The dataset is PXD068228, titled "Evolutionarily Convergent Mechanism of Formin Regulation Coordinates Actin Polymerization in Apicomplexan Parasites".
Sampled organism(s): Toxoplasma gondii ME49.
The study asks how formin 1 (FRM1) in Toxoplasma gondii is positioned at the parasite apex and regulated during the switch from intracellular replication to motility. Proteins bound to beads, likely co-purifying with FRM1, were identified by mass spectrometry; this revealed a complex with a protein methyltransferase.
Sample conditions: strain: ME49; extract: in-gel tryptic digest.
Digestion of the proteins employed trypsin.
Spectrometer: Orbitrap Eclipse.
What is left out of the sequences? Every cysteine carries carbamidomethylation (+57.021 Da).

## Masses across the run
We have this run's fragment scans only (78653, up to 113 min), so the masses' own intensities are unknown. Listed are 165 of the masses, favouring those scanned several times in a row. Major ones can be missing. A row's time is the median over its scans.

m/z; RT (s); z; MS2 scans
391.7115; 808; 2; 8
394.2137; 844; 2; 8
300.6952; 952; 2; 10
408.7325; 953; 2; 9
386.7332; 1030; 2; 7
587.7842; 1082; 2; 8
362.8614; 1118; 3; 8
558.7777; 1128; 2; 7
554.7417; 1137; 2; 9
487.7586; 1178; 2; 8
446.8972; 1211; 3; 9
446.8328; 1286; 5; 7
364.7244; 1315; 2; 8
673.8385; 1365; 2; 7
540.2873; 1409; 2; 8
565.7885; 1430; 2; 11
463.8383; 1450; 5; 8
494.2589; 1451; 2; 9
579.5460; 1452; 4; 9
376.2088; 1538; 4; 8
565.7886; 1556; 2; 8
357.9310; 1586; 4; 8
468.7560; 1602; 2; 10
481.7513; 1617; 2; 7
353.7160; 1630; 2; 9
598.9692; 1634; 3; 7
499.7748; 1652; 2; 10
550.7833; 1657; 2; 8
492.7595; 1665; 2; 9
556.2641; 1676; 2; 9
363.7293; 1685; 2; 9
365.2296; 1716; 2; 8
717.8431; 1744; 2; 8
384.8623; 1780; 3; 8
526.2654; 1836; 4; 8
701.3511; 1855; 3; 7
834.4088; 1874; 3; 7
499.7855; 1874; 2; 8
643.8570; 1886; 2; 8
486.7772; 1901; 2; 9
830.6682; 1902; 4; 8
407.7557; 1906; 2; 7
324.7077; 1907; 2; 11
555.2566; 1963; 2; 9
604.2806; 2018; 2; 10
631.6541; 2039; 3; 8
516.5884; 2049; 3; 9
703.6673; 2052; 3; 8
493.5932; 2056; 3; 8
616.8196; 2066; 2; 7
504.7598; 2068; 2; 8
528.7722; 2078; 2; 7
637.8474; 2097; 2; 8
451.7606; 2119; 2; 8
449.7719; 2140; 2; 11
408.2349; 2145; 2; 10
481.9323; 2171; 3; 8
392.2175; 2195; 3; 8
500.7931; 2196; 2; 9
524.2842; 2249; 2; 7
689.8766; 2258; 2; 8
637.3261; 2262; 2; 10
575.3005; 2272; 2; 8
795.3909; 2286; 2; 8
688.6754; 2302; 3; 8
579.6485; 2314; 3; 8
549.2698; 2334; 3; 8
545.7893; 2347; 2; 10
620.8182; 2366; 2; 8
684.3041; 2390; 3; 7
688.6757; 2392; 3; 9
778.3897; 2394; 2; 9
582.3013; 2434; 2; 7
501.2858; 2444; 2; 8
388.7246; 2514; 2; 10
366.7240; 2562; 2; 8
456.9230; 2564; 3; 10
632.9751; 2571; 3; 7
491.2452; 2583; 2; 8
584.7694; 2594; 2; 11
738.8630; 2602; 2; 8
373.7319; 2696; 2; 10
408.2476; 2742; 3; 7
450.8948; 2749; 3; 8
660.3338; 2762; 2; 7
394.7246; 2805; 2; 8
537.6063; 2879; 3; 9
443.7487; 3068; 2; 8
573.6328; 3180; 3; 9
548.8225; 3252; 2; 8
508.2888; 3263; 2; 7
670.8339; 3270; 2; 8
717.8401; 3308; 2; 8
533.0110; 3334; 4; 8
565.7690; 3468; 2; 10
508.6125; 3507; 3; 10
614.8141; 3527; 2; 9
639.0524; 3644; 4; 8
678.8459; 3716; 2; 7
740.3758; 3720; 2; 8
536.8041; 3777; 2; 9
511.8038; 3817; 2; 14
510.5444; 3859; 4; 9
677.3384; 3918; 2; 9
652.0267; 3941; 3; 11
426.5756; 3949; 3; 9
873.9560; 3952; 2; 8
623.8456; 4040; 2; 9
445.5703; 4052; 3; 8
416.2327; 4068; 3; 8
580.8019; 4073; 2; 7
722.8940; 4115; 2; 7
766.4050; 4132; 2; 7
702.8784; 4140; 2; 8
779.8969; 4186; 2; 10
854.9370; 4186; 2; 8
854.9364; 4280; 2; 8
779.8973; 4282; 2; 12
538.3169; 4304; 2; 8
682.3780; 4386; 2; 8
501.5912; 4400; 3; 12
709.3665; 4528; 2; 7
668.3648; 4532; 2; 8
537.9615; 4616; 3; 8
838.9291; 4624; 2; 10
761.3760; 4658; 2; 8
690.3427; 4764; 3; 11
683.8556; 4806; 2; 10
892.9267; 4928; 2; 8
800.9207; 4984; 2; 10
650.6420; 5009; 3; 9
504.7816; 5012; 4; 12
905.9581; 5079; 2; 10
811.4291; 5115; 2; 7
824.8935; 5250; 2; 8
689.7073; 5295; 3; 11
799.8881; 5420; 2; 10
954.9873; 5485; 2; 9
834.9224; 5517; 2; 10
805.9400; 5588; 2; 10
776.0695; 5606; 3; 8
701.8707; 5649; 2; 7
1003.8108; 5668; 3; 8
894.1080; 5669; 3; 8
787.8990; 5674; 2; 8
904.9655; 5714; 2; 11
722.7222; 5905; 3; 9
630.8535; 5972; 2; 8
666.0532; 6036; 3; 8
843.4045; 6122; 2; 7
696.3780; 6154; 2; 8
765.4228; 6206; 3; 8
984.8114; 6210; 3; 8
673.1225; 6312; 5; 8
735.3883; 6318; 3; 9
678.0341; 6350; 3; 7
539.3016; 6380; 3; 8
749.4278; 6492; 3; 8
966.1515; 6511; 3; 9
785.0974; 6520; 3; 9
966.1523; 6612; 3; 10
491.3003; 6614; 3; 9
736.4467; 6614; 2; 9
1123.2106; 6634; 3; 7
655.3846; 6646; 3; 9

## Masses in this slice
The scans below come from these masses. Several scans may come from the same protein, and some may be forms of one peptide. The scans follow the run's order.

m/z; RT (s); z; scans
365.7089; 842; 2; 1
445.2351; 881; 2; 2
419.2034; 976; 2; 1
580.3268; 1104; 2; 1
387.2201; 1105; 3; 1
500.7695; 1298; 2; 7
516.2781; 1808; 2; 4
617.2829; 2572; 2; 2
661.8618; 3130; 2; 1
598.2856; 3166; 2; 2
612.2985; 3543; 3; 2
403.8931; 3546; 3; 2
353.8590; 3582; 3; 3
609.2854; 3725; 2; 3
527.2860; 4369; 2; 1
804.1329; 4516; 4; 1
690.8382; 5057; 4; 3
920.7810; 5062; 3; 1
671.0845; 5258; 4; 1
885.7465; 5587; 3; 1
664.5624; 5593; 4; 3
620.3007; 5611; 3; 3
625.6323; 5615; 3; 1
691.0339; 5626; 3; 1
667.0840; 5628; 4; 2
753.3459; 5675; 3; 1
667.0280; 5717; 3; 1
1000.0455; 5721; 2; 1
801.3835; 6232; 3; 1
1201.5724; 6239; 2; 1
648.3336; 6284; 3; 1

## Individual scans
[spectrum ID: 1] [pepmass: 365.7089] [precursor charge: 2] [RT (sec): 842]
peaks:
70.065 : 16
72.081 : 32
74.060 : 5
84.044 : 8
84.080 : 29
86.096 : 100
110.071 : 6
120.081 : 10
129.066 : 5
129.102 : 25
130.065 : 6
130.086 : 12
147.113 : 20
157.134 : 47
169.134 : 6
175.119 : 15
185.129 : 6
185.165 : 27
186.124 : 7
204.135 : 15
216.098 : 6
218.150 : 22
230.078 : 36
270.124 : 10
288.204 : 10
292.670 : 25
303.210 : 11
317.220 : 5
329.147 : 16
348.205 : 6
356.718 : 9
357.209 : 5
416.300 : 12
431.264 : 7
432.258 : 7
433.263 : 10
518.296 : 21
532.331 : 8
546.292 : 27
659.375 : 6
ID: ALDNVAK
Match confidence: very strong
Assigned peaks: y1 = 147.113; y2 = 218.150; y3 = 317.220; y4 = 431.264; y5 = 546.292; y6 = 659.375; b2 = 185.129; y1-H2O = 129.102; y1-NH3 = 130.086; a2 = 157.134; internal-DN = 230.078; internal-DNV = 329.147; immonium V = 72.081; immonium K-NH3 = 84.080; immonium L/I = 86.096

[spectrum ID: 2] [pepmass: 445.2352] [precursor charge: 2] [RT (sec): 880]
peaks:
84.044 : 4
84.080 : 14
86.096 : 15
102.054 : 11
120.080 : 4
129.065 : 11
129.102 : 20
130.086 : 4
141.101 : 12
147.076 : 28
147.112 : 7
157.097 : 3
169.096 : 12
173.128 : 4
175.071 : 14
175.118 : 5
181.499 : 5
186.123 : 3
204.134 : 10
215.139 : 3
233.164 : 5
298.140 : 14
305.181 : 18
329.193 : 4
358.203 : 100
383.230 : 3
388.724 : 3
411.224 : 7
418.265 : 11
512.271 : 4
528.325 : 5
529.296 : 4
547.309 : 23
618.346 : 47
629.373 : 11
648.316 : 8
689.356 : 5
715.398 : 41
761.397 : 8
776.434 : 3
ID: SSPAEITGK
Match confidence: very strong
Assigned peaks: y1 = 147.112; y2 = 204.134; y3 = 305.181; y4 = 418.265; y5 = 547.309; y6 = 618.346; y7 = 715.398; y7++ = 358.203; b2 = 175.071; y1-H2O = 129.102; y1-NH3 = 130.086; y2-H2O = 186.123; y5-H2O = 529.296; a2 = 147.076; internal-PA-CO = 141.101; internal-PA = 169.096; internal-IT = 215.139; internal-PAE = 298.140; internal-PAEI = 411.224; internal-PAEIT = 512.271; immonium E-H2O = 84.044; immonium K-NH3 = 84.080; immonium L/I = 86.096; immonium E = 102.054

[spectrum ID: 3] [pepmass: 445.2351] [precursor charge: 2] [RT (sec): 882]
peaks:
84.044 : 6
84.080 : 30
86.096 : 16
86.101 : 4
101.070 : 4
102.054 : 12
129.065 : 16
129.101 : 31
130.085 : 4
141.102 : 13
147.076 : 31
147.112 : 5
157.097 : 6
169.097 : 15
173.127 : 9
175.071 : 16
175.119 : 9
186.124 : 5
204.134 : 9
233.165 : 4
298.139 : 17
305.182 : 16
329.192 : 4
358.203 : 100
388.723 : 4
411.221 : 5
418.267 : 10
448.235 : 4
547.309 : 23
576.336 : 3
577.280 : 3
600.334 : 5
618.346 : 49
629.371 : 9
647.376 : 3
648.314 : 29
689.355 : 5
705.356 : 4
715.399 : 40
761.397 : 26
The same precursor as scan 2 and at about the same time. Shared peaks include scan 2's y1, y2, y3, y4, y5, y6, y7 and y7++.
ID: SSPAEITGK
Match confidence: very strong
Assigned peaks: y1 = 147.112; y2 = 204.134; y3 = 305.182; y4 = 418.267; y5 = 547.309; y6 = 618.346; y7 = 715.399; y7++ = 358.203; b2 = 175.071; y1-H2O = 129.101; y1-NH3 = 130.085; y2-H2O = 186.124; y6-H2O = 600.334; a2 = 147.076; internal-PA-CO = 141.102; internal-PA = 169.097; internal-PAE = 298.139; internal-PAEI = 411.221; immonium E-H2O = 84.044; immonium K-NH3 = 84.080; immonium L/I = 86.096; immonium E = 102.054

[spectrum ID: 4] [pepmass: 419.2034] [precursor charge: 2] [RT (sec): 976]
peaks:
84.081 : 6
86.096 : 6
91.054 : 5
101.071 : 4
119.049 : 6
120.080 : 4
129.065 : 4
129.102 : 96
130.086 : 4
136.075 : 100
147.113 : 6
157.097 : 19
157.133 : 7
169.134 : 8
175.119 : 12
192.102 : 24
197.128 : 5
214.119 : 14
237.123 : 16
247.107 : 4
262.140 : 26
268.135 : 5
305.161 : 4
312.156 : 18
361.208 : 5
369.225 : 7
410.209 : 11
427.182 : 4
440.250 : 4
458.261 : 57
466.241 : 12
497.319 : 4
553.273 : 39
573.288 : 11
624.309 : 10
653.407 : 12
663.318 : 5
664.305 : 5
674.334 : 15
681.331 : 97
ID: YTDPVDK
Match confidence: very strong
Assigned peaks: y1 = 147.113; y2 = 262.140; y3 = 361.208; y4 = 458.261; y5 = 573.288; y6 = 674.334; y1-H2O = 129.102; y1-NH3 = 130.086; y4-H2O = 440.250; b2-H2O = 247.107; a2 = 237.123; internal-DPV = 312.156; internal-DPVD = 427.182; immonium K-NH3 = 84.081; immonium Y = 136.075

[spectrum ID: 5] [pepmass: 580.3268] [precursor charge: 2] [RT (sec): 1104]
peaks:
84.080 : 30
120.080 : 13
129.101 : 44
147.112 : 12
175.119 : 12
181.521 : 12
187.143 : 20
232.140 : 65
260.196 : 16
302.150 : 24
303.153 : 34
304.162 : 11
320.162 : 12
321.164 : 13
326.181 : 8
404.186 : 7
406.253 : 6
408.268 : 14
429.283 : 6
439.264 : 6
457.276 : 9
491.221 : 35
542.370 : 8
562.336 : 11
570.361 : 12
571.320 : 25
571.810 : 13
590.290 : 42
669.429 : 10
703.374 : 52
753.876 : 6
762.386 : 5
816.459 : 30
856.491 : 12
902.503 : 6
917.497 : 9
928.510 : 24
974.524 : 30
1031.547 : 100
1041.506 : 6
ID: KGGTLLVSGDGR
Match confidence: very strong
Assigned peaks: y1 = 175.119; y2 = 232.140; y4 = 404.186; y5 = 491.221; y6 = 590.290; y7 = 703.374; y8 = 816.459; y9 = 917.497; y10 = 974.524; y11 = 1031.547; b5 = 457.276; b6 = 570.361; b7 = 669.429; b10 = 928.510; b4-H2O = 326.181; b5-H2O = 439.264; a5 = 429.283; precursor-H2O++ = 571.320; precursor-NH3++ = 571.810; immonium K-NH3 = 84.080

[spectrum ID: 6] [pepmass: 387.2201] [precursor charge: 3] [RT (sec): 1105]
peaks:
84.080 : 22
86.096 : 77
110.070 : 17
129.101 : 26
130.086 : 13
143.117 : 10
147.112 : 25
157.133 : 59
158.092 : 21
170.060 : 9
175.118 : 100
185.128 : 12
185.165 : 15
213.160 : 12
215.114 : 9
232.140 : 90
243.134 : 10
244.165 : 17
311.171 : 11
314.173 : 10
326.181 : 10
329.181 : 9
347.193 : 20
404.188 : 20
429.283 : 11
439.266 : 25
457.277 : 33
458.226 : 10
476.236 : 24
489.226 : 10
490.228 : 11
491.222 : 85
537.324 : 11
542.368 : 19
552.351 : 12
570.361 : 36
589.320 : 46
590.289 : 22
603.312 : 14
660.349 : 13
Same neutral mass as scan 5, in a different charge state and at about the same time. The peaks in common include that scan's b5, b6, y1, y2, y4, y5 and y6.
ID: KGGTLLVSGDGR
Match confidence: very strong
Assigned peaks: y1 = 175.118; y2 = 232.140; y4 = 404.188; y5 = 491.222; y6 = 590.289; b5 = 457.277; b6 = 570.361; y1-NH3 = 158.092; y2-NH3 = 215.114; b4-H2O = 326.181; b5-H2O = 439.266; b6-H2O = 552.351; a5 = 429.283; a6 = 542.368; internal-LV-CO = 185.165; internal-LV = 213.160; internal-GGTL = 329.181; immonium K-NH3 = 84.080; immonium L/I = 86.096

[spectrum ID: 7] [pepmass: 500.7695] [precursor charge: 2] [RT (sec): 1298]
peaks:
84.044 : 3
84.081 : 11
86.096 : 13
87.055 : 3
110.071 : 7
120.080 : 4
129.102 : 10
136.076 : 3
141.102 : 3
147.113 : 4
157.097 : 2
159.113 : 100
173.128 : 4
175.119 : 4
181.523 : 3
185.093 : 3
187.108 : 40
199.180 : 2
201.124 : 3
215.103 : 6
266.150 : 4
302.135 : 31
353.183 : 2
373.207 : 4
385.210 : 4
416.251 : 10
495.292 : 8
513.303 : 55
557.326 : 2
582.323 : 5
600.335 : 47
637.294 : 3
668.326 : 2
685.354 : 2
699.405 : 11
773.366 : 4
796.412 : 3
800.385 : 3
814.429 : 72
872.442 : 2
ID: SVDVSPPATK
Match confidence: very strong
Assigned peaks: y1 = 147.113; y4 = 416.251; y5 = 513.303; y6 = 600.335; y7 = 699.405; y8 = 814.429; b2 = 187.108; b3 = 302.135; y1-H2O = 129.102; y5-H2O = 495.292; y6-H2O = 582.323; a2 = 159.113; internal-SP-CO = 157.097; internal-SP = 185.093; internal-VD = 215.103; internal-PPA = 266.150; internal-SPPA = 353.183; immonium K-NH3 = 84.081

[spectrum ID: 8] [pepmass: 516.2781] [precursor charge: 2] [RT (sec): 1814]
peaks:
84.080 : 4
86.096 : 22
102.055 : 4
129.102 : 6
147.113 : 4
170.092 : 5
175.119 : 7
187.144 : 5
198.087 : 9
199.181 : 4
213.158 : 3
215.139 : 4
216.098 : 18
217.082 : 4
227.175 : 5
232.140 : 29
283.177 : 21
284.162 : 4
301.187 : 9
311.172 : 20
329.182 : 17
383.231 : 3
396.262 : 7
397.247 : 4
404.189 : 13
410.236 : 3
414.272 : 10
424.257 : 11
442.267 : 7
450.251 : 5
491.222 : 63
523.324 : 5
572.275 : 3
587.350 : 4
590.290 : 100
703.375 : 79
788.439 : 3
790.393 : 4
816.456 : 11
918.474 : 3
Against scan 6, the neutral mass is about 128.10 Da lighter. The peaks in common include scan 6's y1, y2, y4, y5 and y6. Shifted by that mass: scan 6's b5 to 329.182 (b4 here), b6 to 442.267 (b5 here).
ID: GGTLLVSGDGR
Match confidence: very strong
Assigned peaks: y1 = 175.119; y2 = 232.140; y4 = 404.189; y5 = 491.222; y6 = 590.290; y7 = 703.375; y8 = 816.456; b3 = 216.098; b4 = 329.182; b5 = 442.267; y6-H2O = 572.275; y9-H2O++ = 450.251; b3-H2O = 198.087; b4-H2O = 311.172; b5-H2O = 424.257; b6-H2O = 523.324; a4 = 301.187; a5 = 414.272; internal-TL-CO = 187.144; internal-LL-CO = 199.181; internal-LV = 213.158; internal-TL = 215.139; internal-LL = 227.175; immonium L/I = 86.096

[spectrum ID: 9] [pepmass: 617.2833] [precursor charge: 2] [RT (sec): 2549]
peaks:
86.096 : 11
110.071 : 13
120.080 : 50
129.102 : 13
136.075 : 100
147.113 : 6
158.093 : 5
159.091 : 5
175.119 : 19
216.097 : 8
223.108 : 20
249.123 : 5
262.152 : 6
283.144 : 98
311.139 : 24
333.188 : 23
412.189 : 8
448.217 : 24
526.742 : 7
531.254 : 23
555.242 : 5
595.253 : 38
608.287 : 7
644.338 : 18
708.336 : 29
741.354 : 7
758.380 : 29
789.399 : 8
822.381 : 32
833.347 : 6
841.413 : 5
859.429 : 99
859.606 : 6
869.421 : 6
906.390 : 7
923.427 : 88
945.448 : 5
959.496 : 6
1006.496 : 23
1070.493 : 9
ID: YFTNLM[Oxidation]DASR
Match confidence: very strong
Assigned peaks: y1 = 175.119; y2 = 262.152; y3 = 333.188; y4 = 448.217; y5 = 595.253; y6 = 708.336; y7 = 822.381; y8 = 923.427; y9 = 1070.493; b2 = 311.139; b3 = 412.189; y1-NH3 = 158.093; y5-CH4SO = 531.254; y6-CH4SO = 644.338; y7-CH4SO = 758.380; y8-CH4SO = 859.429; y8-NH3 = 906.390; y9-CH4SO = 1006.496; y9-H2O++ = 526.742; a2 = 283.144; precursor-H2O++ = 608.287; internal-TN = 216.097; internal-FT = 249.123; immonium L/I = 86.096; immonium F = 120.080; immonium Y = 136.075

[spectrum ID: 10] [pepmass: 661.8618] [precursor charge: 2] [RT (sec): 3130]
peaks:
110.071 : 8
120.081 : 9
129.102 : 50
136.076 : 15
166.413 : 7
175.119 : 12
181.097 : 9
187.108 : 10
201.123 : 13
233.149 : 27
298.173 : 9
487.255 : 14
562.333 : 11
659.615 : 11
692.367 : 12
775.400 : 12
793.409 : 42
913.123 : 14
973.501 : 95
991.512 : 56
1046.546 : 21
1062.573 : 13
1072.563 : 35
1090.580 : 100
ID: KYIGTETPTVIT
Match confidence: strong
Assigned peaks: y2 = 233.149; b6 = 692.367; b7 = 793.409; b9 = 991.512; b10 = 1090.580; b7-H2O = 775.400; b9-H2O = 973.501; b9-H2O++ = 487.255; b10-H2O = 1072.563; internal-TV = 201.123; immonium Y = 136.076

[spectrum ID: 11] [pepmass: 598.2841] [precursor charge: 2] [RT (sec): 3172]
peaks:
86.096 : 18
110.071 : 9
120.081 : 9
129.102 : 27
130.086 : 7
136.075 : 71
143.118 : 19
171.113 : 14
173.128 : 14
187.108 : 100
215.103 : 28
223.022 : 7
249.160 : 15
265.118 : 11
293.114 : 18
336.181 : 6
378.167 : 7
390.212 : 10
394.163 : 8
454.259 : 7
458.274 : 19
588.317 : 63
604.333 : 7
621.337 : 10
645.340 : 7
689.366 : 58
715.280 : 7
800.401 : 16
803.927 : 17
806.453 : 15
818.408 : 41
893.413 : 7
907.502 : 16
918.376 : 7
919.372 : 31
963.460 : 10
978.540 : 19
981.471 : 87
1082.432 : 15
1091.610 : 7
ID: DVYETPTGWK
Match confidence: very strong
Assigned peaks: y3 = 390.212; y5 = 588.317; y6 = 689.366; y7 = 818.408; y8 = 981.471; b2 = 215.103; b3 = 378.167; y1-H2O = 129.102; y1-NH3 = 130.086; y6-H2O++ = 336.181; y7-H2O = 800.401; y8-H2O = 963.460; a2 = 187.108; internal-YE-CO = 265.118; internal-YE = 293.114; internal-YET = 394.163; immonium Y = 136.075

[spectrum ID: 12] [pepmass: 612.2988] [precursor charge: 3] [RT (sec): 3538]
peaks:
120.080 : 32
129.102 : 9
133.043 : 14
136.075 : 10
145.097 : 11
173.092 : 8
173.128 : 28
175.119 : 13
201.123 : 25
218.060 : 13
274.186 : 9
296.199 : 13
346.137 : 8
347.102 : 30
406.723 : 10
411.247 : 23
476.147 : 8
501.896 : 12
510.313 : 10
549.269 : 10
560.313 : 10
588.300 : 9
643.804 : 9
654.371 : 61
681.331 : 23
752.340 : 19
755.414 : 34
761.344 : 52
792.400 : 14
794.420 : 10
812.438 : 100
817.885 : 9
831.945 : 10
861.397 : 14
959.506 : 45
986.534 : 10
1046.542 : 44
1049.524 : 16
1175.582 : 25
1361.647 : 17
ID: ISICGEESFGTGSVHVR
Match confidence: very strong
Assigned peaks: y1 = 175.119; y2 = 274.186; y3 = 411.247; y4 = 510.313; y6 = 654.371; y7 = 755.414; y8 = 812.438; y8++ = 406.723; y9 = 959.506; y10 = 1046.542; y11 = 1175.582; y11++ = 588.300; y13 = 1361.647; y13++ = 681.331; y14++ = 761.344; y15++ = 817.885; y16++ = 861.397; b2 = 201.123; y8-H2O = 794.420; y12-H2O++ = 643.804; y14-H2O++ = 752.340; b3-H2O = 296.199; a2 = 173.128; internal-CG = 218.060; internal-CGE = 347.102; internal-CGEE = 476.147; immonium F = 120.080; immonium C(cam) = 133.043

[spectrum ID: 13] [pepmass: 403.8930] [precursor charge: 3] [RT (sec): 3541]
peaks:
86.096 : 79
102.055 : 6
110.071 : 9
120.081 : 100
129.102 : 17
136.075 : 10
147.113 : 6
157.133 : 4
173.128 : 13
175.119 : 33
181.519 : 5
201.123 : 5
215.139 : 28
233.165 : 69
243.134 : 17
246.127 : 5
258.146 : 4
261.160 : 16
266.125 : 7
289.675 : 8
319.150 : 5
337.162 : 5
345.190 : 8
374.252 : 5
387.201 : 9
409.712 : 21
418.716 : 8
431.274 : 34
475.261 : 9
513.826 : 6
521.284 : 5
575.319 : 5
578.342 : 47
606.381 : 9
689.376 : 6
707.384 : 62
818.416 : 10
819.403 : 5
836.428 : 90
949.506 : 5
ID: LFIEEFGAKR
Match confidence: very strong
Assigned peaks: y1 = 175.119; y3 = 374.252; y4 = 431.274; y5 = 578.342; y5++ = 289.675; y6 = 707.384; y7++ = 418.716; y8 = 949.506; y8++ = 475.261; b2 = 261.160; b7 = 836.428; y6-H2O = 689.376; y6-H2O++ = 345.190; y7-NH3 = 819.403; y7-H2O++ = 409.712; b7-H2O = 818.416; a2 = 233.165; internal-IE-CO = 215.139; internal-IE = 243.134; immonium L/I = 86.096; immonium E = 102.055; immonium F = 120.081

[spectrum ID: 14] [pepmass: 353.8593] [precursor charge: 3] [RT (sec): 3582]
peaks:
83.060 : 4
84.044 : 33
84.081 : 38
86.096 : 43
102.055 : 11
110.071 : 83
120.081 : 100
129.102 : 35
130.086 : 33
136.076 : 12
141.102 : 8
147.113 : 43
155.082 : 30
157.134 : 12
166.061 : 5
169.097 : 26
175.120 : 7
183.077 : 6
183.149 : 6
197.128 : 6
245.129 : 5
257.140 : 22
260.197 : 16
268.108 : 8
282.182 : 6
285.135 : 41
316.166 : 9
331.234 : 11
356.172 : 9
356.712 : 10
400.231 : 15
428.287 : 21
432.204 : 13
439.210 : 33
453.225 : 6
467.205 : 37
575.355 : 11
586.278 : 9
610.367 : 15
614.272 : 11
ID: EAFHFPAIK
Match confidence: very strong
Assigned peaks: y1 = 147.113; y2 = 260.197; y3 = 331.234; y4 = 428.287; y5 = 575.355; y6++ = 356.712; y1-H2O = 129.102; y1-NH3 = 130.086; b2-H2O = 183.077; b4-H2O = 467.205; b5-H2O = 614.272; a1 = 102.055; internal-PA-CO = 141.102; internal-PA = 169.097; internal-FP = 245.129; internal-FH-CO = 257.140; internal-PAI = 282.182; internal-FH = 285.135; internal-FPA = 316.166; internal-AFH = 356.172; internal-FHF = 432.204; internal-HFPA = 453.225; immonium E-H2O = 84.044; immonium K-NH3 = 84.081; immonium L/I = 86.096; immonium H = 110.071; immonium F = 120.081

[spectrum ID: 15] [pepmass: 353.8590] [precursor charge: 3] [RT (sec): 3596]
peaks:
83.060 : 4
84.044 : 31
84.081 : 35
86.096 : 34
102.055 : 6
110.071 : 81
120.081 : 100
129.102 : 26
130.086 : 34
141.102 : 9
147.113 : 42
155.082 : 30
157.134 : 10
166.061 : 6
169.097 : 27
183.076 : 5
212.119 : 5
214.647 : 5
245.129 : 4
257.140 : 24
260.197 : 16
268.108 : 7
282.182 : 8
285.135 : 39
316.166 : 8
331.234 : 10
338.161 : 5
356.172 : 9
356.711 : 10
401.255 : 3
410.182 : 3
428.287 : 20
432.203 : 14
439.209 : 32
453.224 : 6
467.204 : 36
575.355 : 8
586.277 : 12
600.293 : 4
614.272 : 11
Same precursor as scan 14 and at about the same time. The peaks in common include scan 14's y1, y2, y3, y4, y5 and y6++.
ID: EAFHFPAIK
Match confidence: very strong
Assigned peaks: y1 = 147.113; y2 = 260.197; y3 = 331.234; y4 = 428.287; y4++ = 214.647; y5 = 575.355; y6++ = 356.711; y1-H2O = 129.102; y1-NH3 = 130.086; b2-H2O = 183.076; b4-H2O = 467.204; b5-H2O = 614.272; a1 = 102.055; internal-PA-CO = 141.102; internal-PA = 169.097; internal-FP = 245.129; internal-FH-CO = 257.140; internal-PAI = 282.182; internal-FH = 285.135; internal-FPA = 316.166; internal-AFH = 356.172; internal-FHF = 432.203; internal-HFPA = 453.224; immonium E-H2O = 84.044; immonium K-NH3 = 84.081; immonium L/I = 86.096; immonium H = 110.071; immonium F = 120.081

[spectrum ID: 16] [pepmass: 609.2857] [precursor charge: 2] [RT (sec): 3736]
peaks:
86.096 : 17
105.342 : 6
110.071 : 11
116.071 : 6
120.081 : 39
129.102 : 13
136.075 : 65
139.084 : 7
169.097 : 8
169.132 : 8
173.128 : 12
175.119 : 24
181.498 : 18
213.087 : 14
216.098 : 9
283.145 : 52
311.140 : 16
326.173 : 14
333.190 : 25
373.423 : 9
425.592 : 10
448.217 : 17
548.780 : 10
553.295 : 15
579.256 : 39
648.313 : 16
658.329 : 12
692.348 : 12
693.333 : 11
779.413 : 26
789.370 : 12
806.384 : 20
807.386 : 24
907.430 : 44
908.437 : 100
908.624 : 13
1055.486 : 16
Compared with scan 9, the neutral mass is about 16.00 Da lighter. Recurring here: scan 9's b2, y1, y3 and y4. Moved by the same mass: scan 9's y5 to 579.256, y6 to 692.348, y7 to 806.384, y8 to 907.430.
ID: YFTNLMDASR
Match confidence: very strong
Assigned peaks: y1 = 175.119; y3 = 333.190; y4 = 448.217; y5 = 579.256; y6 = 692.348; y7 = 806.384; y8 = 907.430; b2 = 311.140; a2 = 283.145; internal-TN = 216.098; immonium L/I = 86.096; immonium F = 120.081; immonium Y = 136.075

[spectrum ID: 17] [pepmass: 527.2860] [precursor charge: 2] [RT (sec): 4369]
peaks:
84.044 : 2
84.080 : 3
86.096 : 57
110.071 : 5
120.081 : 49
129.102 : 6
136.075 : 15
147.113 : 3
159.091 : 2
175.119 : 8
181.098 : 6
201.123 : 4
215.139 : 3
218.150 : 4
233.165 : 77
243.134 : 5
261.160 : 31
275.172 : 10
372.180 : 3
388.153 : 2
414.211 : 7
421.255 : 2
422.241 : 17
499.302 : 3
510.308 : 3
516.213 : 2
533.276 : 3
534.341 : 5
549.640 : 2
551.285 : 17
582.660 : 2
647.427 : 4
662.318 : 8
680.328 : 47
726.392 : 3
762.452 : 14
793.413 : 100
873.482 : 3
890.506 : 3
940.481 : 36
Relative to scan 13, the neutral mass is about 156.10 Da lighter. Recurring here: scan 13's b2. Shifted by that mass: that scan's y3 to 218.150 (y2 here), y4 to 275.172 (y3 here), y5 to 422.241 (y4 here), y6 to 551.285 (y5 here), y8 to 793.413 (y7 here).
ID: LFIEEFGAK
Match confidence: very strong
Assigned peaks: y1 = 147.113; y2 = 218.150; y3 = 275.172; y4 = 422.241; y5 = 551.285; y6 = 680.328; y7 = 793.413; y8 = 940.481; b2 = 261.160; y1-H2O = 129.102; y2-NH3 = 201.123; y5-H2O = 533.276; y6-H2O = 662.318; a2 = 233.165; internal-IE-CO = 215.139; internal-IE = 243.134; internal-IEE = 372.180; immonium E-H2O = 84.044; immonium K-NH3 = 84.080; immonium L/I = 86.096; immonium F = 120.081

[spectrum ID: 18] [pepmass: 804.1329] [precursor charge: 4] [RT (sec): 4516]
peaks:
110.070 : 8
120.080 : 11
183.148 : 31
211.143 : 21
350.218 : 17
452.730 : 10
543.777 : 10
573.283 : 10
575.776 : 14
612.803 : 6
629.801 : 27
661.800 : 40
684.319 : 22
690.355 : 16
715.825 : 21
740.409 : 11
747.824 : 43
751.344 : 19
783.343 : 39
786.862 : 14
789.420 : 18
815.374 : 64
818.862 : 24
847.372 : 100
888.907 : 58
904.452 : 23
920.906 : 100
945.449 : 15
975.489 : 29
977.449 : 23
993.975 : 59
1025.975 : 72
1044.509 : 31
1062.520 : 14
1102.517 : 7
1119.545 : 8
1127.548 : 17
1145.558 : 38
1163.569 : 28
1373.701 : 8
ID: VLHPDQVDASTPLFGAAGDGDCDRNM[Oxidation]ILGR
Match confidence: very strong
Assigned peaks: y9++ = 575.776; y11++ = 661.800; y13++ = 747.824; y14++ = 783.343; y15++ = 818.862; y16++ = 847.372; y17++ = 920.906; y18++ = 977.449; y19++ = 1025.975; y19+++ = 684.319; b3 = 350.218; b6 = 690.355; b7 = 789.420; b8 = 904.452; b8++ = 452.730; b9 = 975.489; b10 = 1062.520; b11 = 1163.569; b13 = 1373.701; y9-CH4SO++ = 543.777; y11-CH4SO++ = 629.801; y13-CH4SO++ = 715.825; y14-CH4SO++ = 751.344; y15-CH4SO++ = 786.862; y16-CH4SO++ = 815.374; y17-CH4SO++ = 888.907; y18-CH4SO++ = 945.449; y19-CH4SO++ = 993.975; b10-H2O = 1044.509; b11-H2O = 1145.558; b11-H2O++ = 573.283; internal-PL-CO = 183.148; internal-PL = 211.143; immonium H = 110.070; immonium F = 120.080

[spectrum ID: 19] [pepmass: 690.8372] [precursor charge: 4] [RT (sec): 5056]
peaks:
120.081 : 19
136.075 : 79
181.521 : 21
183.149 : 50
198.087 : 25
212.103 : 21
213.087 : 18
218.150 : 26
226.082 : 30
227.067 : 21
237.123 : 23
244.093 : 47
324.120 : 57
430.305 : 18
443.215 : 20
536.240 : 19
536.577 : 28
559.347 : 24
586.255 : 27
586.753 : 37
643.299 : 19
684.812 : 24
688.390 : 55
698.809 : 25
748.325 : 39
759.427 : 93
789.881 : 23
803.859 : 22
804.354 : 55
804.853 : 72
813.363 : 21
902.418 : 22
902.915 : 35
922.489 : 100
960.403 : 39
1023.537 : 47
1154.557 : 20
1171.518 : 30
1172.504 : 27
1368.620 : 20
ID: QDPLPDFGGHHPDPNLTYAEELVAK
Match confidence: strong
Assigned peaks: y2 = 218.150; y4 = 430.305; y5 = 559.347; y6 = 688.390; y7 = 759.427; y8 = 922.489; y9 = 1023.537; b2 = 244.093; b2-H2O = 226.082; b2-NH3 = 227.067; b3-NH3 = 324.120; b13-NH3++ = 698.809; b15-H2O++ = 803.859; b15-NH3++ = 804.354; internal-PN = 212.103; internal-DP = 213.087; internal-AEEL = 443.215; immonium F = 120.081; immonium Y = 136.075; b15-NH3++ isotope = 804.853

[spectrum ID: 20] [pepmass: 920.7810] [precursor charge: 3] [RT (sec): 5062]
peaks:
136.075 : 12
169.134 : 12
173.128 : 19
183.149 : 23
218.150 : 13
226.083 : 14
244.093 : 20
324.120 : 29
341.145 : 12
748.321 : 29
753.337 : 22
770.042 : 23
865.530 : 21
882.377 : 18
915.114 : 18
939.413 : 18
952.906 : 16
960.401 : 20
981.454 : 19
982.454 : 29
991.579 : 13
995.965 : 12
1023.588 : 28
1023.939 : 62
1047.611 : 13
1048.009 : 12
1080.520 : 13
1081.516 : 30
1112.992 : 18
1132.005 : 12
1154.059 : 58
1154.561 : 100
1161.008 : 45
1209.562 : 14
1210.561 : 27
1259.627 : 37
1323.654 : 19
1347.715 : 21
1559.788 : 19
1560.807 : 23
ID: QDPLPDFGGHHPDPNLTYAEELVAK
Match confidence: strong
Assigned peaks: y2 = 218.150; y12 = 1347.715; y14 = 1559.788; y19++ = 1048.009; y21++ = 1154.059; b2 = 244.093; b3 = 341.145; b2-H2O = 226.083; b3-NH3 = 324.120; immonium Y = 136.075; y21++ isotope = 1154.561

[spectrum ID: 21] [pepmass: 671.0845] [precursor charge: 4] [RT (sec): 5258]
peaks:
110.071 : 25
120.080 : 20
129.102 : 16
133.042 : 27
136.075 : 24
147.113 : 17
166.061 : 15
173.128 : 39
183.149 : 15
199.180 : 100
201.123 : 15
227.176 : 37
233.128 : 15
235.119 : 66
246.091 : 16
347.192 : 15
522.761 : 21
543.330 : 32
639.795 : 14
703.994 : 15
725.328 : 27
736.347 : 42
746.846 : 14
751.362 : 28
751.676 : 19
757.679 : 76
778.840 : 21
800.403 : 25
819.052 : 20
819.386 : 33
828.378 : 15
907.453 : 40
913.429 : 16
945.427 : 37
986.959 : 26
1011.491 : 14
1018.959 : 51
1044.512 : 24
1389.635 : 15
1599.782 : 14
ID: LLALPHFSFVYDSM[Oxidation]HGVSGPYAEK
Match confidence: very strong
Assigned peaks: y1 = 147.113; y3 = 347.192; y7 = 751.362; y9 = 907.453; y10 = 1044.512; y10++ = 522.761; y12++ = 639.795; y14++ = 778.840; y15++ = 828.378; y17++ = 945.427; y18++ = 1018.959; y19+++ = 725.328; y20+++ = 757.679; y22+++ = 819.052; b2 = 227.176; y1-H2O = 129.102; y17-CH4SO++ = 913.429; y18-CH4SO++ = 986.959; a2 = 199.180; internal-PH = 235.119; immonium H = 110.071; immonium F = 120.080; immonium Y = 136.075; y22+++ isotope = 819.386

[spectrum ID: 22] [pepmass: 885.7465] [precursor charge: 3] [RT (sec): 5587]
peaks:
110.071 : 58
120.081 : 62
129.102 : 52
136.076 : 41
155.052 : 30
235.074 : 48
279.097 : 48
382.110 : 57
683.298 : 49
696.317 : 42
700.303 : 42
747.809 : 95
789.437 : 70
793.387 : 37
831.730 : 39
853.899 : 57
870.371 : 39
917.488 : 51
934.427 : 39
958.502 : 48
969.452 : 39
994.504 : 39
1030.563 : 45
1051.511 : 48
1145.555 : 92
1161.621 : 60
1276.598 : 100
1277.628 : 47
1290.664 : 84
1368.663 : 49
ID: YDFENKDSASAHEMLQALEELSK
Match confidence: strong
Assigned peaks: y7 = 789.437; y8 = 917.488; y9 = 1030.563; y10 = 1161.621; y11 = 1290.664; y14++ = 793.387; b2 = 279.097; b12++ = 683.298; b13++ = 747.809; y1-H2O = 129.102; immonium H = 110.071; immonium F = 120.081; immonium Y = 136.076

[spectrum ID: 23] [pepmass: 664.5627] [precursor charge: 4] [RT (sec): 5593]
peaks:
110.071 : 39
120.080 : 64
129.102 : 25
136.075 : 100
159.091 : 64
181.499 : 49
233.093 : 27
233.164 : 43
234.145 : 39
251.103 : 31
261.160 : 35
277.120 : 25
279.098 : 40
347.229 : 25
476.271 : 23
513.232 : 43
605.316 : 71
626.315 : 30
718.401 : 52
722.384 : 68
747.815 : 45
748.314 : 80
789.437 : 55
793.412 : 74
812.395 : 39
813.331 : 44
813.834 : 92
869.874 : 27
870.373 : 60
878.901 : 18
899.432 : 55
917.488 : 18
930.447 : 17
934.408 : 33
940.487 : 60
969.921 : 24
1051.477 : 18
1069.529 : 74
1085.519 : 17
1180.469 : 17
Same neutral mass as scan 22, at another charge and at about the same time. Shared peaks include scan 22's b2, b13++, y7 and y8.
ID: YDFENKDSASAHEMLQALEELSK
Match confidence: very strong
Assigned peaks: y2 = 234.145; y3 = 347.229; y4 = 476.271; y5 = 605.316; y6 = 718.401; y7 = 789.437; y8 = 917.488; b2 = 279.098; b13++ = 747.815; b14++ = 813.331; b15++ = 869.874; y1-H2O = 129.102; a2 = 251.103; internal-FE = 277.120; immonium H = 110.071; immonium F = 120.080; immonium Y = 136.075; b13++ isotope = 748.314

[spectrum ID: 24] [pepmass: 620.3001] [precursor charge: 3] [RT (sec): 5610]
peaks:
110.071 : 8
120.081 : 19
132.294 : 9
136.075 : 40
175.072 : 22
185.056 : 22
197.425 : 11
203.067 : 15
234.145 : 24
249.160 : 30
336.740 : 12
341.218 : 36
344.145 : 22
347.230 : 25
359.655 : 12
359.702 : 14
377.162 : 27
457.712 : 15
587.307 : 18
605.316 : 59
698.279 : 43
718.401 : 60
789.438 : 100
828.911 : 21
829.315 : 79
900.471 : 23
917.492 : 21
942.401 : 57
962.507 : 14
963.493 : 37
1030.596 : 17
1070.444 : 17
Compared with scan 23, the neutral mass is about 796.34 Da lighter. Recurring here: that scan's y2, y3, y5, y6, y7 and y8.
ID: DSASAHEMLQALEELSK
Match confidence: very strong
Assigned peaks: y2 = 234.145; y3 = 347.230; y5 = 605.316; y6 = 718.401; y6++ = 359.702; y7 = 789.438; y8 = 917.492; y9 = 1030.596; y15++ = 828.911; b2 = 203.067; b7 = 698.279; b8 = 829.315; b9 = 942.401; b10 = 1070.444; y5-H2O = 587.307; y8-NH3 = 900.471; b2-H2O = 185.056; a2 = 175.072; immonium H = 110.071

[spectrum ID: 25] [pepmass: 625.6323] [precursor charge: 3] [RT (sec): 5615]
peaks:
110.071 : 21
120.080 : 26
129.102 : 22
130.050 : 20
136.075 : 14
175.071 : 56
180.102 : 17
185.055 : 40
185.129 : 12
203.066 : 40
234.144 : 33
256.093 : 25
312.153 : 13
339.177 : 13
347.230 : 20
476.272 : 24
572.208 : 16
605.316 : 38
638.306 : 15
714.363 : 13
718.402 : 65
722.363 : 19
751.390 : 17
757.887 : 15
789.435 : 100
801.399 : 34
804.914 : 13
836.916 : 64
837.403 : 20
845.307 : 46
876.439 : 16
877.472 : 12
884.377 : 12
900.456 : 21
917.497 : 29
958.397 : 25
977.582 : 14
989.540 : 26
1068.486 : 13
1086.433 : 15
Compared with scan 24, this peptide measures about 16.00 Da heavier. Shared peaks include scan 24's b2, y2, y3, y5, y6, y7 and y8. Moved by the same mass, divided by the ion's charge: that scan's b8 to 845.307, b9 to 958.397, y15++ to 836.916.
ID: DSASAHEM[Oxidation]LQALEELSK
Match confidence: very strong
Assigned peaks: y2 = 234.144; y3 = 347.230; y4 = 476.272; y5 = 605.316; y6 = 718.402; y7 = 789.435; y8 = 917.497; y12++ = 722.363; y13++ = 757.887; y14++ = 801.399; y15++ = 836.916; b2 = 203.066; b8 = 845.307; b9 = 958.397; y1-H2O = 129.102; y15-CH4SO++ = 804.914; b2-H2O = 185.055; b3-H2O = 256.093; a2 = 175.071; internal-AL = 185.129; immonium H = 110.071

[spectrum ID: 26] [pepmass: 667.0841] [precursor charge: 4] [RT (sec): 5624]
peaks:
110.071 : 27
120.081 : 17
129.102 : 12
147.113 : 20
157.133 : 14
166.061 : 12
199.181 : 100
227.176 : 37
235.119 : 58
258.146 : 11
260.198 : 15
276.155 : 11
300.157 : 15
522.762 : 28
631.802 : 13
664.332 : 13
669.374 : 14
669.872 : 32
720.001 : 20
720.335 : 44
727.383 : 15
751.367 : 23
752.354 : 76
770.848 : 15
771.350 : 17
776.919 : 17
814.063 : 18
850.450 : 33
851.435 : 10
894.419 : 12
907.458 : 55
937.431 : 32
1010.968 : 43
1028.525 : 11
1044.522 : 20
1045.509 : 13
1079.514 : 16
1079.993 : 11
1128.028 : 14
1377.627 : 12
Relative to scan 21, the neutral mass is about 16.00 Da lighter. Shared peaks include scan 21's b2, y1, y7, y9, y10 and y10++. Shifted by that mass, divided by the ion's charge: that scan's y12++ to 631.802, y14++ to 770.848, y17++ to 937.431, y18++ to 1010.968, y19+++ to 720.001.
ID: LLALPHFSFVYDSMHGVSGPYAEK
Match confidence: very strong
Assigned peaks: y1 = 147.113; y2 = 276.155; y6 = 664.332; y7 = 751.367; y8 = 850.450; y9 = 907.458; y10 = 1044.522; y10++ = 522.762; y12++ = 631.802; y13 = 1377.627; y14++ = 770.848; y17++ = 937.431; y18++ = 1010.968; y19++ = 1079.514; y19+++ = 720.001; y20++ = 1128.028; y20+++ = 752.354; y23+++ = 851.435; b2 = 227.176; y1-H2O = 129.102; y2-H2O = 258.146; a2 = 199.181; internal-PH = 235.119; immonium H = 110.071; immonium F = 120.081; y19+++ isotope = 720.335; y14++ isotope = 771.350

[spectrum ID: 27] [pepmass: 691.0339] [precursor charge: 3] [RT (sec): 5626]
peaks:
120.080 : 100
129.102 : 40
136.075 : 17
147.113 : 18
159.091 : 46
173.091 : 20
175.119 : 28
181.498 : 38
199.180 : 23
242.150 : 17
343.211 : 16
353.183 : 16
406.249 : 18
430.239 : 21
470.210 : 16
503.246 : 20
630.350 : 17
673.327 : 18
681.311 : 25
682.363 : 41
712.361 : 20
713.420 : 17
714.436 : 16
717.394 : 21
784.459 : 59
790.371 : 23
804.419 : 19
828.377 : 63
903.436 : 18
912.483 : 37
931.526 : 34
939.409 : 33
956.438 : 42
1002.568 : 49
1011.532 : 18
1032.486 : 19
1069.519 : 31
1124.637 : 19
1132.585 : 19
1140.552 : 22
ID: TALKDIAAFALQFCDMKK
Match confidence: strong
Assigned peaks: y1 = 147.113; y3 = 406.249; y5 = 681.311; y6 = 828.377; y7 = 956.438; y8 = 1069.519; y9 = 1140.552; b2 = 173.091; b7 = 713.420; b8 = 784.459; b9 = 931.526; b10 = 1002.568; y1-H2O = 129.102; y7-NH3 = 939.409; y7-NH3++ = 470.210; internal-LQ = 242.150; immonium F = 120.080

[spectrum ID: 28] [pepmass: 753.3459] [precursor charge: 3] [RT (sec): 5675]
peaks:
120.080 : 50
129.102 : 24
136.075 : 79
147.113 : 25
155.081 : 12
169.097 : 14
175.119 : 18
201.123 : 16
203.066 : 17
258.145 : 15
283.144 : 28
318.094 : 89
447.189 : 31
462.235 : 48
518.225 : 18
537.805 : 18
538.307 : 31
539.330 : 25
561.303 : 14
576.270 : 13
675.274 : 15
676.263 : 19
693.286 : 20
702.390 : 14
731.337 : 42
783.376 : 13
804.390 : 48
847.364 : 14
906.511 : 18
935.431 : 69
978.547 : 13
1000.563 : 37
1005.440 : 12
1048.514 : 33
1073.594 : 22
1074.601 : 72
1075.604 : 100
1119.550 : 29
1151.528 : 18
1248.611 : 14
ID: YDTANGAPGYEALMNEVWEK
Match confidence: strong
Assigned peaks: y1 = 147.113; y3 = 462.235; y4 = 561.303; y6 = 804.390; y7 = 935.431; y8 = 1048.514; y9 = 1119.550; y13++ = 783.376; b7 = 693.286; b9 = 847.364; y1-H2O = 129.102; y2-H2O = 258.145; b7-H2O = 675.274; b7-NH3 = 676.263; internal-PGYE = 447.189; internal-PGYEA = 518.225; immonium Y = 136.075

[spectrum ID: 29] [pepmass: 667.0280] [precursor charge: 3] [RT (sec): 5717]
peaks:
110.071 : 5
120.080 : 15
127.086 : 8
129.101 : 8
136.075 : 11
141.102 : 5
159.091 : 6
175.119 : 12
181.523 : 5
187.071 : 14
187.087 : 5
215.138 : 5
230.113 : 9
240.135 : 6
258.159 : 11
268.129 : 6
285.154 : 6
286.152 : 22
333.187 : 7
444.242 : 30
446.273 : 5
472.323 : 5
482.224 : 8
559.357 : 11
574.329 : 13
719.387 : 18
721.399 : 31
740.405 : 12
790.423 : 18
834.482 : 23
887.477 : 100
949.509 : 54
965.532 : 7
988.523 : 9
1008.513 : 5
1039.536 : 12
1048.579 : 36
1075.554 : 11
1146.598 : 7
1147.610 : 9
ID: VWIGLNGLASTPACSAIIR
Match confidence: strong
Assigned peaks: y1 = 175.119; y4 = 472.323; y5 = 559.357; y6 = 719.387; y7 = 790.423; y8 = 887.477; y8++ = 444.242; y9 = 988.523; y10 = 1075.554; y11 = 1146.598; b2 = 286.152; b7 = 740.405; a2 = 258.159; internal-GLN = 285.154; immonium W = 159.091; y11 isotope = 1147.610
Probable co-eluting peptide: EGVVDLFQLASR, 2+, precursor 667.36. Ions: b2 = 187.071; y3 = 333.187; y4 = 446.273; y5 = 574.329; y6 = 721.399; y7 = 834.482; y8 = 949.509; y9 = 1048.579

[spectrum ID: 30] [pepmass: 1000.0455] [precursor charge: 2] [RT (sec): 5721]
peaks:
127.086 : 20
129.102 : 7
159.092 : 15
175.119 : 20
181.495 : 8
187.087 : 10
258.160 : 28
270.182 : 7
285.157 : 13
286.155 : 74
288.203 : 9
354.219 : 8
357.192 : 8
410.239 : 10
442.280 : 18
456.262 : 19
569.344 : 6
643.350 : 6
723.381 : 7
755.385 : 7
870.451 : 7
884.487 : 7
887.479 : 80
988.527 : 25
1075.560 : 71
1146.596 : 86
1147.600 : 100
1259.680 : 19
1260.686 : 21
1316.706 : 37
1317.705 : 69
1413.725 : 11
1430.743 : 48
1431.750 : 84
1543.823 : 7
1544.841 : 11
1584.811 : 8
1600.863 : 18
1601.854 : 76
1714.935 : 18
The same neutral mass as scan 29, in a different charge state and at about the same time. Shared peaks include scan 29's b2, y1, y8, y9, y10 and y11.
ID: VWIGLNGLASTPACSAIIR
Match confidence: very strong
Assigned peaks: y1 = 175.119; y2 = 288.203; y8 = 887.479; y9 = 988.527; y10 = 1075.560; y11 = 1146.596; y12 = 1259.680; y13 = 1316.706; y14 = 1430.743; y15 = 1543.823; y16 = 1600.863; b2 = 286.155; b4 = 456.262; b5 = 569.344; y8-NH3 = 870.451; y14-NH3 = 1413.725; b7-NH3 = 723.381; a2 = 258.160; internal-GLN = 285.157; internal-WIG = 357.192; immonium W = 159.092; y11 isotope = 1147.600; y12 isotope = 1260.686

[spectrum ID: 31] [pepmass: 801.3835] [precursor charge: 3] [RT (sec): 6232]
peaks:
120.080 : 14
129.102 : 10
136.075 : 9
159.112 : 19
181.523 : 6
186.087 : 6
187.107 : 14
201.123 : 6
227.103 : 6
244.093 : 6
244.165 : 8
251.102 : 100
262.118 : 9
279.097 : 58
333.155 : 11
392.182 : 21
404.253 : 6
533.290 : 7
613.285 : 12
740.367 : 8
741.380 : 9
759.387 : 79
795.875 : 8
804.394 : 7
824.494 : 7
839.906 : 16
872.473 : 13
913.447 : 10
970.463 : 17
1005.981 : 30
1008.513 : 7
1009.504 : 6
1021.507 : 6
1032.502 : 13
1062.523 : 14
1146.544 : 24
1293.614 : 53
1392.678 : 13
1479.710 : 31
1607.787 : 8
ID: DYLANFAQSVFNCLPEEEKK
Match confidence: very strong
Assigned peaks: y3 = 404.253; y4 = 533.290; y6 = 759.387; y7 = 872.473; y8 = 1032.502; y9 = 1146.544; y10 = 1293.614; y11 = 1392.678; y12 = 1479.710; y12++ = 740.367; y13 = 1607.787; y13++ = 804.394; y14++ = 839.906; y15++ = 913.447; y16++ = 970.463; y17++ = 1005.981; y18++ = 1062.523; b2 = 279.097; b3 = 392.182; y1-H2O = 129.102; y6-H2O = 741.380; y13-NH3++ = 795.875; a2 = 251.102; internal-SV-CO = 159.112; internal-AN = 186.087; internal-SV = 187.107; internal-PE = 227.103; internal-NF = 262.118; internal-ANF = 333.155; internal-PEEEK = 613.285; immonium F = 120.080; immonium Y = 136.075

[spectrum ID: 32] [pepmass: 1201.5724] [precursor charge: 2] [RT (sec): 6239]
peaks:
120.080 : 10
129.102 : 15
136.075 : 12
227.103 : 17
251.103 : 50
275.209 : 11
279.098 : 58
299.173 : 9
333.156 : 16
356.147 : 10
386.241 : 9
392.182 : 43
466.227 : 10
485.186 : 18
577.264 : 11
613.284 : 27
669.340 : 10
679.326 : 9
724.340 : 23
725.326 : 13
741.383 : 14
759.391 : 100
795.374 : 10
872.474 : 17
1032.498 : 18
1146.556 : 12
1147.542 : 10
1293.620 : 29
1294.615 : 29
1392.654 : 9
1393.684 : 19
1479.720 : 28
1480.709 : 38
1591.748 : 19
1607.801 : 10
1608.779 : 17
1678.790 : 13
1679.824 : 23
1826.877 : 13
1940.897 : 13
Same neutral mass as scan 31, at another charge and at about the same time. Recurring here: that scan's b2, b3, y6, y7, y8, y9, y10 and y12.
ID: DYLANFAQSVFNCLPEEEKK
Match confidence: very strong
Assigned peaks: y2 = 275.209; y6 = 759.391; y7 = 872.474; y8 = 1032.498; y9 = 1146.556; y10 = 1293.620; y12 = 1479.720; b2 = 279.098; b3 = 392.182; b5 = 577.264; b6 = 724.340; b7 = 795.374; y1-H2O = 129.102; y3-H2O = 386.241; y6-H2O = 741.383; a2 = 251.103; internal-PE = 227.103; internal-LAN = 299.173; internal-ANF = 333.156; internal-PEE = 356.147; internal-PEEE = 485.186; internal-PEEEK = 613.284; immonium F = 120.080; immonium Y = 136.075; y10 isotope = 1294.615

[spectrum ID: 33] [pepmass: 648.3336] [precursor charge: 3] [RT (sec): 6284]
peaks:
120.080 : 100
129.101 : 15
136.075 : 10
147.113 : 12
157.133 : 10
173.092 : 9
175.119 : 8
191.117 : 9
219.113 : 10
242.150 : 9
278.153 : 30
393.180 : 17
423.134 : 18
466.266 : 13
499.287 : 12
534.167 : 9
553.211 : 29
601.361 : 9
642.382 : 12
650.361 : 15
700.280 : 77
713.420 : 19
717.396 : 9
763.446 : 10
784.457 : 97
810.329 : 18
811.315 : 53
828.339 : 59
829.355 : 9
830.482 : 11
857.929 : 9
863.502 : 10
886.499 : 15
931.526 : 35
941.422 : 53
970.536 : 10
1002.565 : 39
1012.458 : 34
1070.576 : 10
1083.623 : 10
Relative to scan 27, the neutral mass is about 128.10 Da lighter. Shared peaks include scan 27's b2, b7, b8, b9, b10 and y1. Moved by the same mass: scan 27's y3 to 278.153 (y2 here), y5 to 553.211 (y4 here), y6 to 700.280 (y5 here), y7 to 828.339 (y6 here), y8 to 941.422 (y7 here).
ID: TALKDIAAFALQFCDMK
Match confidence: very strong
Assigned peaks: y1 = 147.113; y2 = 278.153; y3 = 393.180; y4 = 553.211; y5 = 700.280; y6 = 828.339; y7 = 941.422; y8 = 1012.458; b2 = 173.092; b6 = 642.382; b7 = 713.420; b8 = 784.457; b9 = 931.526; b9++ = 466.266; b10 = 1002.565; y1-H2O = 129.101; y6-H2O = 810.329; y6-NH3 = 811.315; internal-AF-CO = 191.117; internal-AF = 219.113; internal-LQ = 242.150; internal-FCD = 423.134; immonium F = 120.080

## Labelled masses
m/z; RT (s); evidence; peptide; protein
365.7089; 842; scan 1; ALDNVAK; GPM1
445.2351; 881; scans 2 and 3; SSPAEITGK; GPM1
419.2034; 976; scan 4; YTDPVDK; GPM1
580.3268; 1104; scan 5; KGGTLLVSGDGR; GPM1
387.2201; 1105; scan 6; KGGTLLVSGDGR; GPM1
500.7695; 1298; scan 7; SVDVSPPATK; GPM1
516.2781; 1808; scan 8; GGTLLVSGDGR; GPM1
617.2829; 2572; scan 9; YFTNLM[Oxidation]DASR; GPM1
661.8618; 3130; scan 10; KYIGTETPTVIT; GPM1
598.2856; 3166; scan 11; DVYETPTGWK; GPM1
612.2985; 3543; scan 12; ISICGEESFGTGSVHVR; GPM1
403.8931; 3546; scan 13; LFIEEFGAKR; GPM1
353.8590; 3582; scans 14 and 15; EAFHFPAIK; GPM1
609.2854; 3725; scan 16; YFTNLMDASR; GPM1
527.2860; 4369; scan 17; LFIEEFGAK; GPM1
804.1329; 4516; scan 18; VLHPDQVDASTPLFGAAGDGDCDRNM[Oxidation]ILGR; GPM1
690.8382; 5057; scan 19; QDPLPDFGGHHPDPNLTYAEELVAK; GPM1
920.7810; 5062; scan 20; QDPLPDFGGHHPDPNLTYAEELVAK; GPM1
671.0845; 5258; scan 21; LLALPHFSFVYDSM[Oxidation]HGVSGPYAEK; GPM1
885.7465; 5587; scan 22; YDFENKDSASAHEMLQALEELSK; GPM1
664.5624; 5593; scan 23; YDFENKDSASAHEMLQALEELSK; GPM1
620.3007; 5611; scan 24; DSASAHEMLQALEELSK; GPM1
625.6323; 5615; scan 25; DSASAHEM[Oxidation]LQALEELSK; GPM1
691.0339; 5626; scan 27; TALKDIAAFALQFCDMKK; GPM1
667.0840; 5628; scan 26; LLALPHFSFVYDSMHGVSGPYAEK; GPM1
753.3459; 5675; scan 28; YDTANGAPGYEALMNEVWEK; GPM1
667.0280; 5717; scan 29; VWIGLNGLASTPACSAIIR; GPM1
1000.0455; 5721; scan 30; VWIGLNGLASTPACSAIIR; GPM1
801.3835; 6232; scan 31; DYLANFAQSVFNCLPEEEKK; GPM1
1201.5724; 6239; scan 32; DYLANFAQSVFNCLPEEEKK; GPM1
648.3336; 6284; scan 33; TALKDIAAFALQFCDMK; GPM1

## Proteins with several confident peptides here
- Scans 1, 2, 3, 4, 5, 6, 7, 8, 9, 10, 11, 12, 13, 14, 15, 16, 17, 18, 19, 20, 21, 22, 23, 24, 25, 26, 27, 28, 29, 30, 31, 32 and 33: 23 peptides of phosphoglucomutase (alpha-D-glucose-1,6-bisphosphate-dependent) (GPM1, S8GGT0). These scans cover residues 60-90, 112-130, 160-179, 226-234, 236-269, 275-299, 302-331, 378-384, 389-425, 462-471, 497-528, 551-557 and 609-637 of its 637 residues.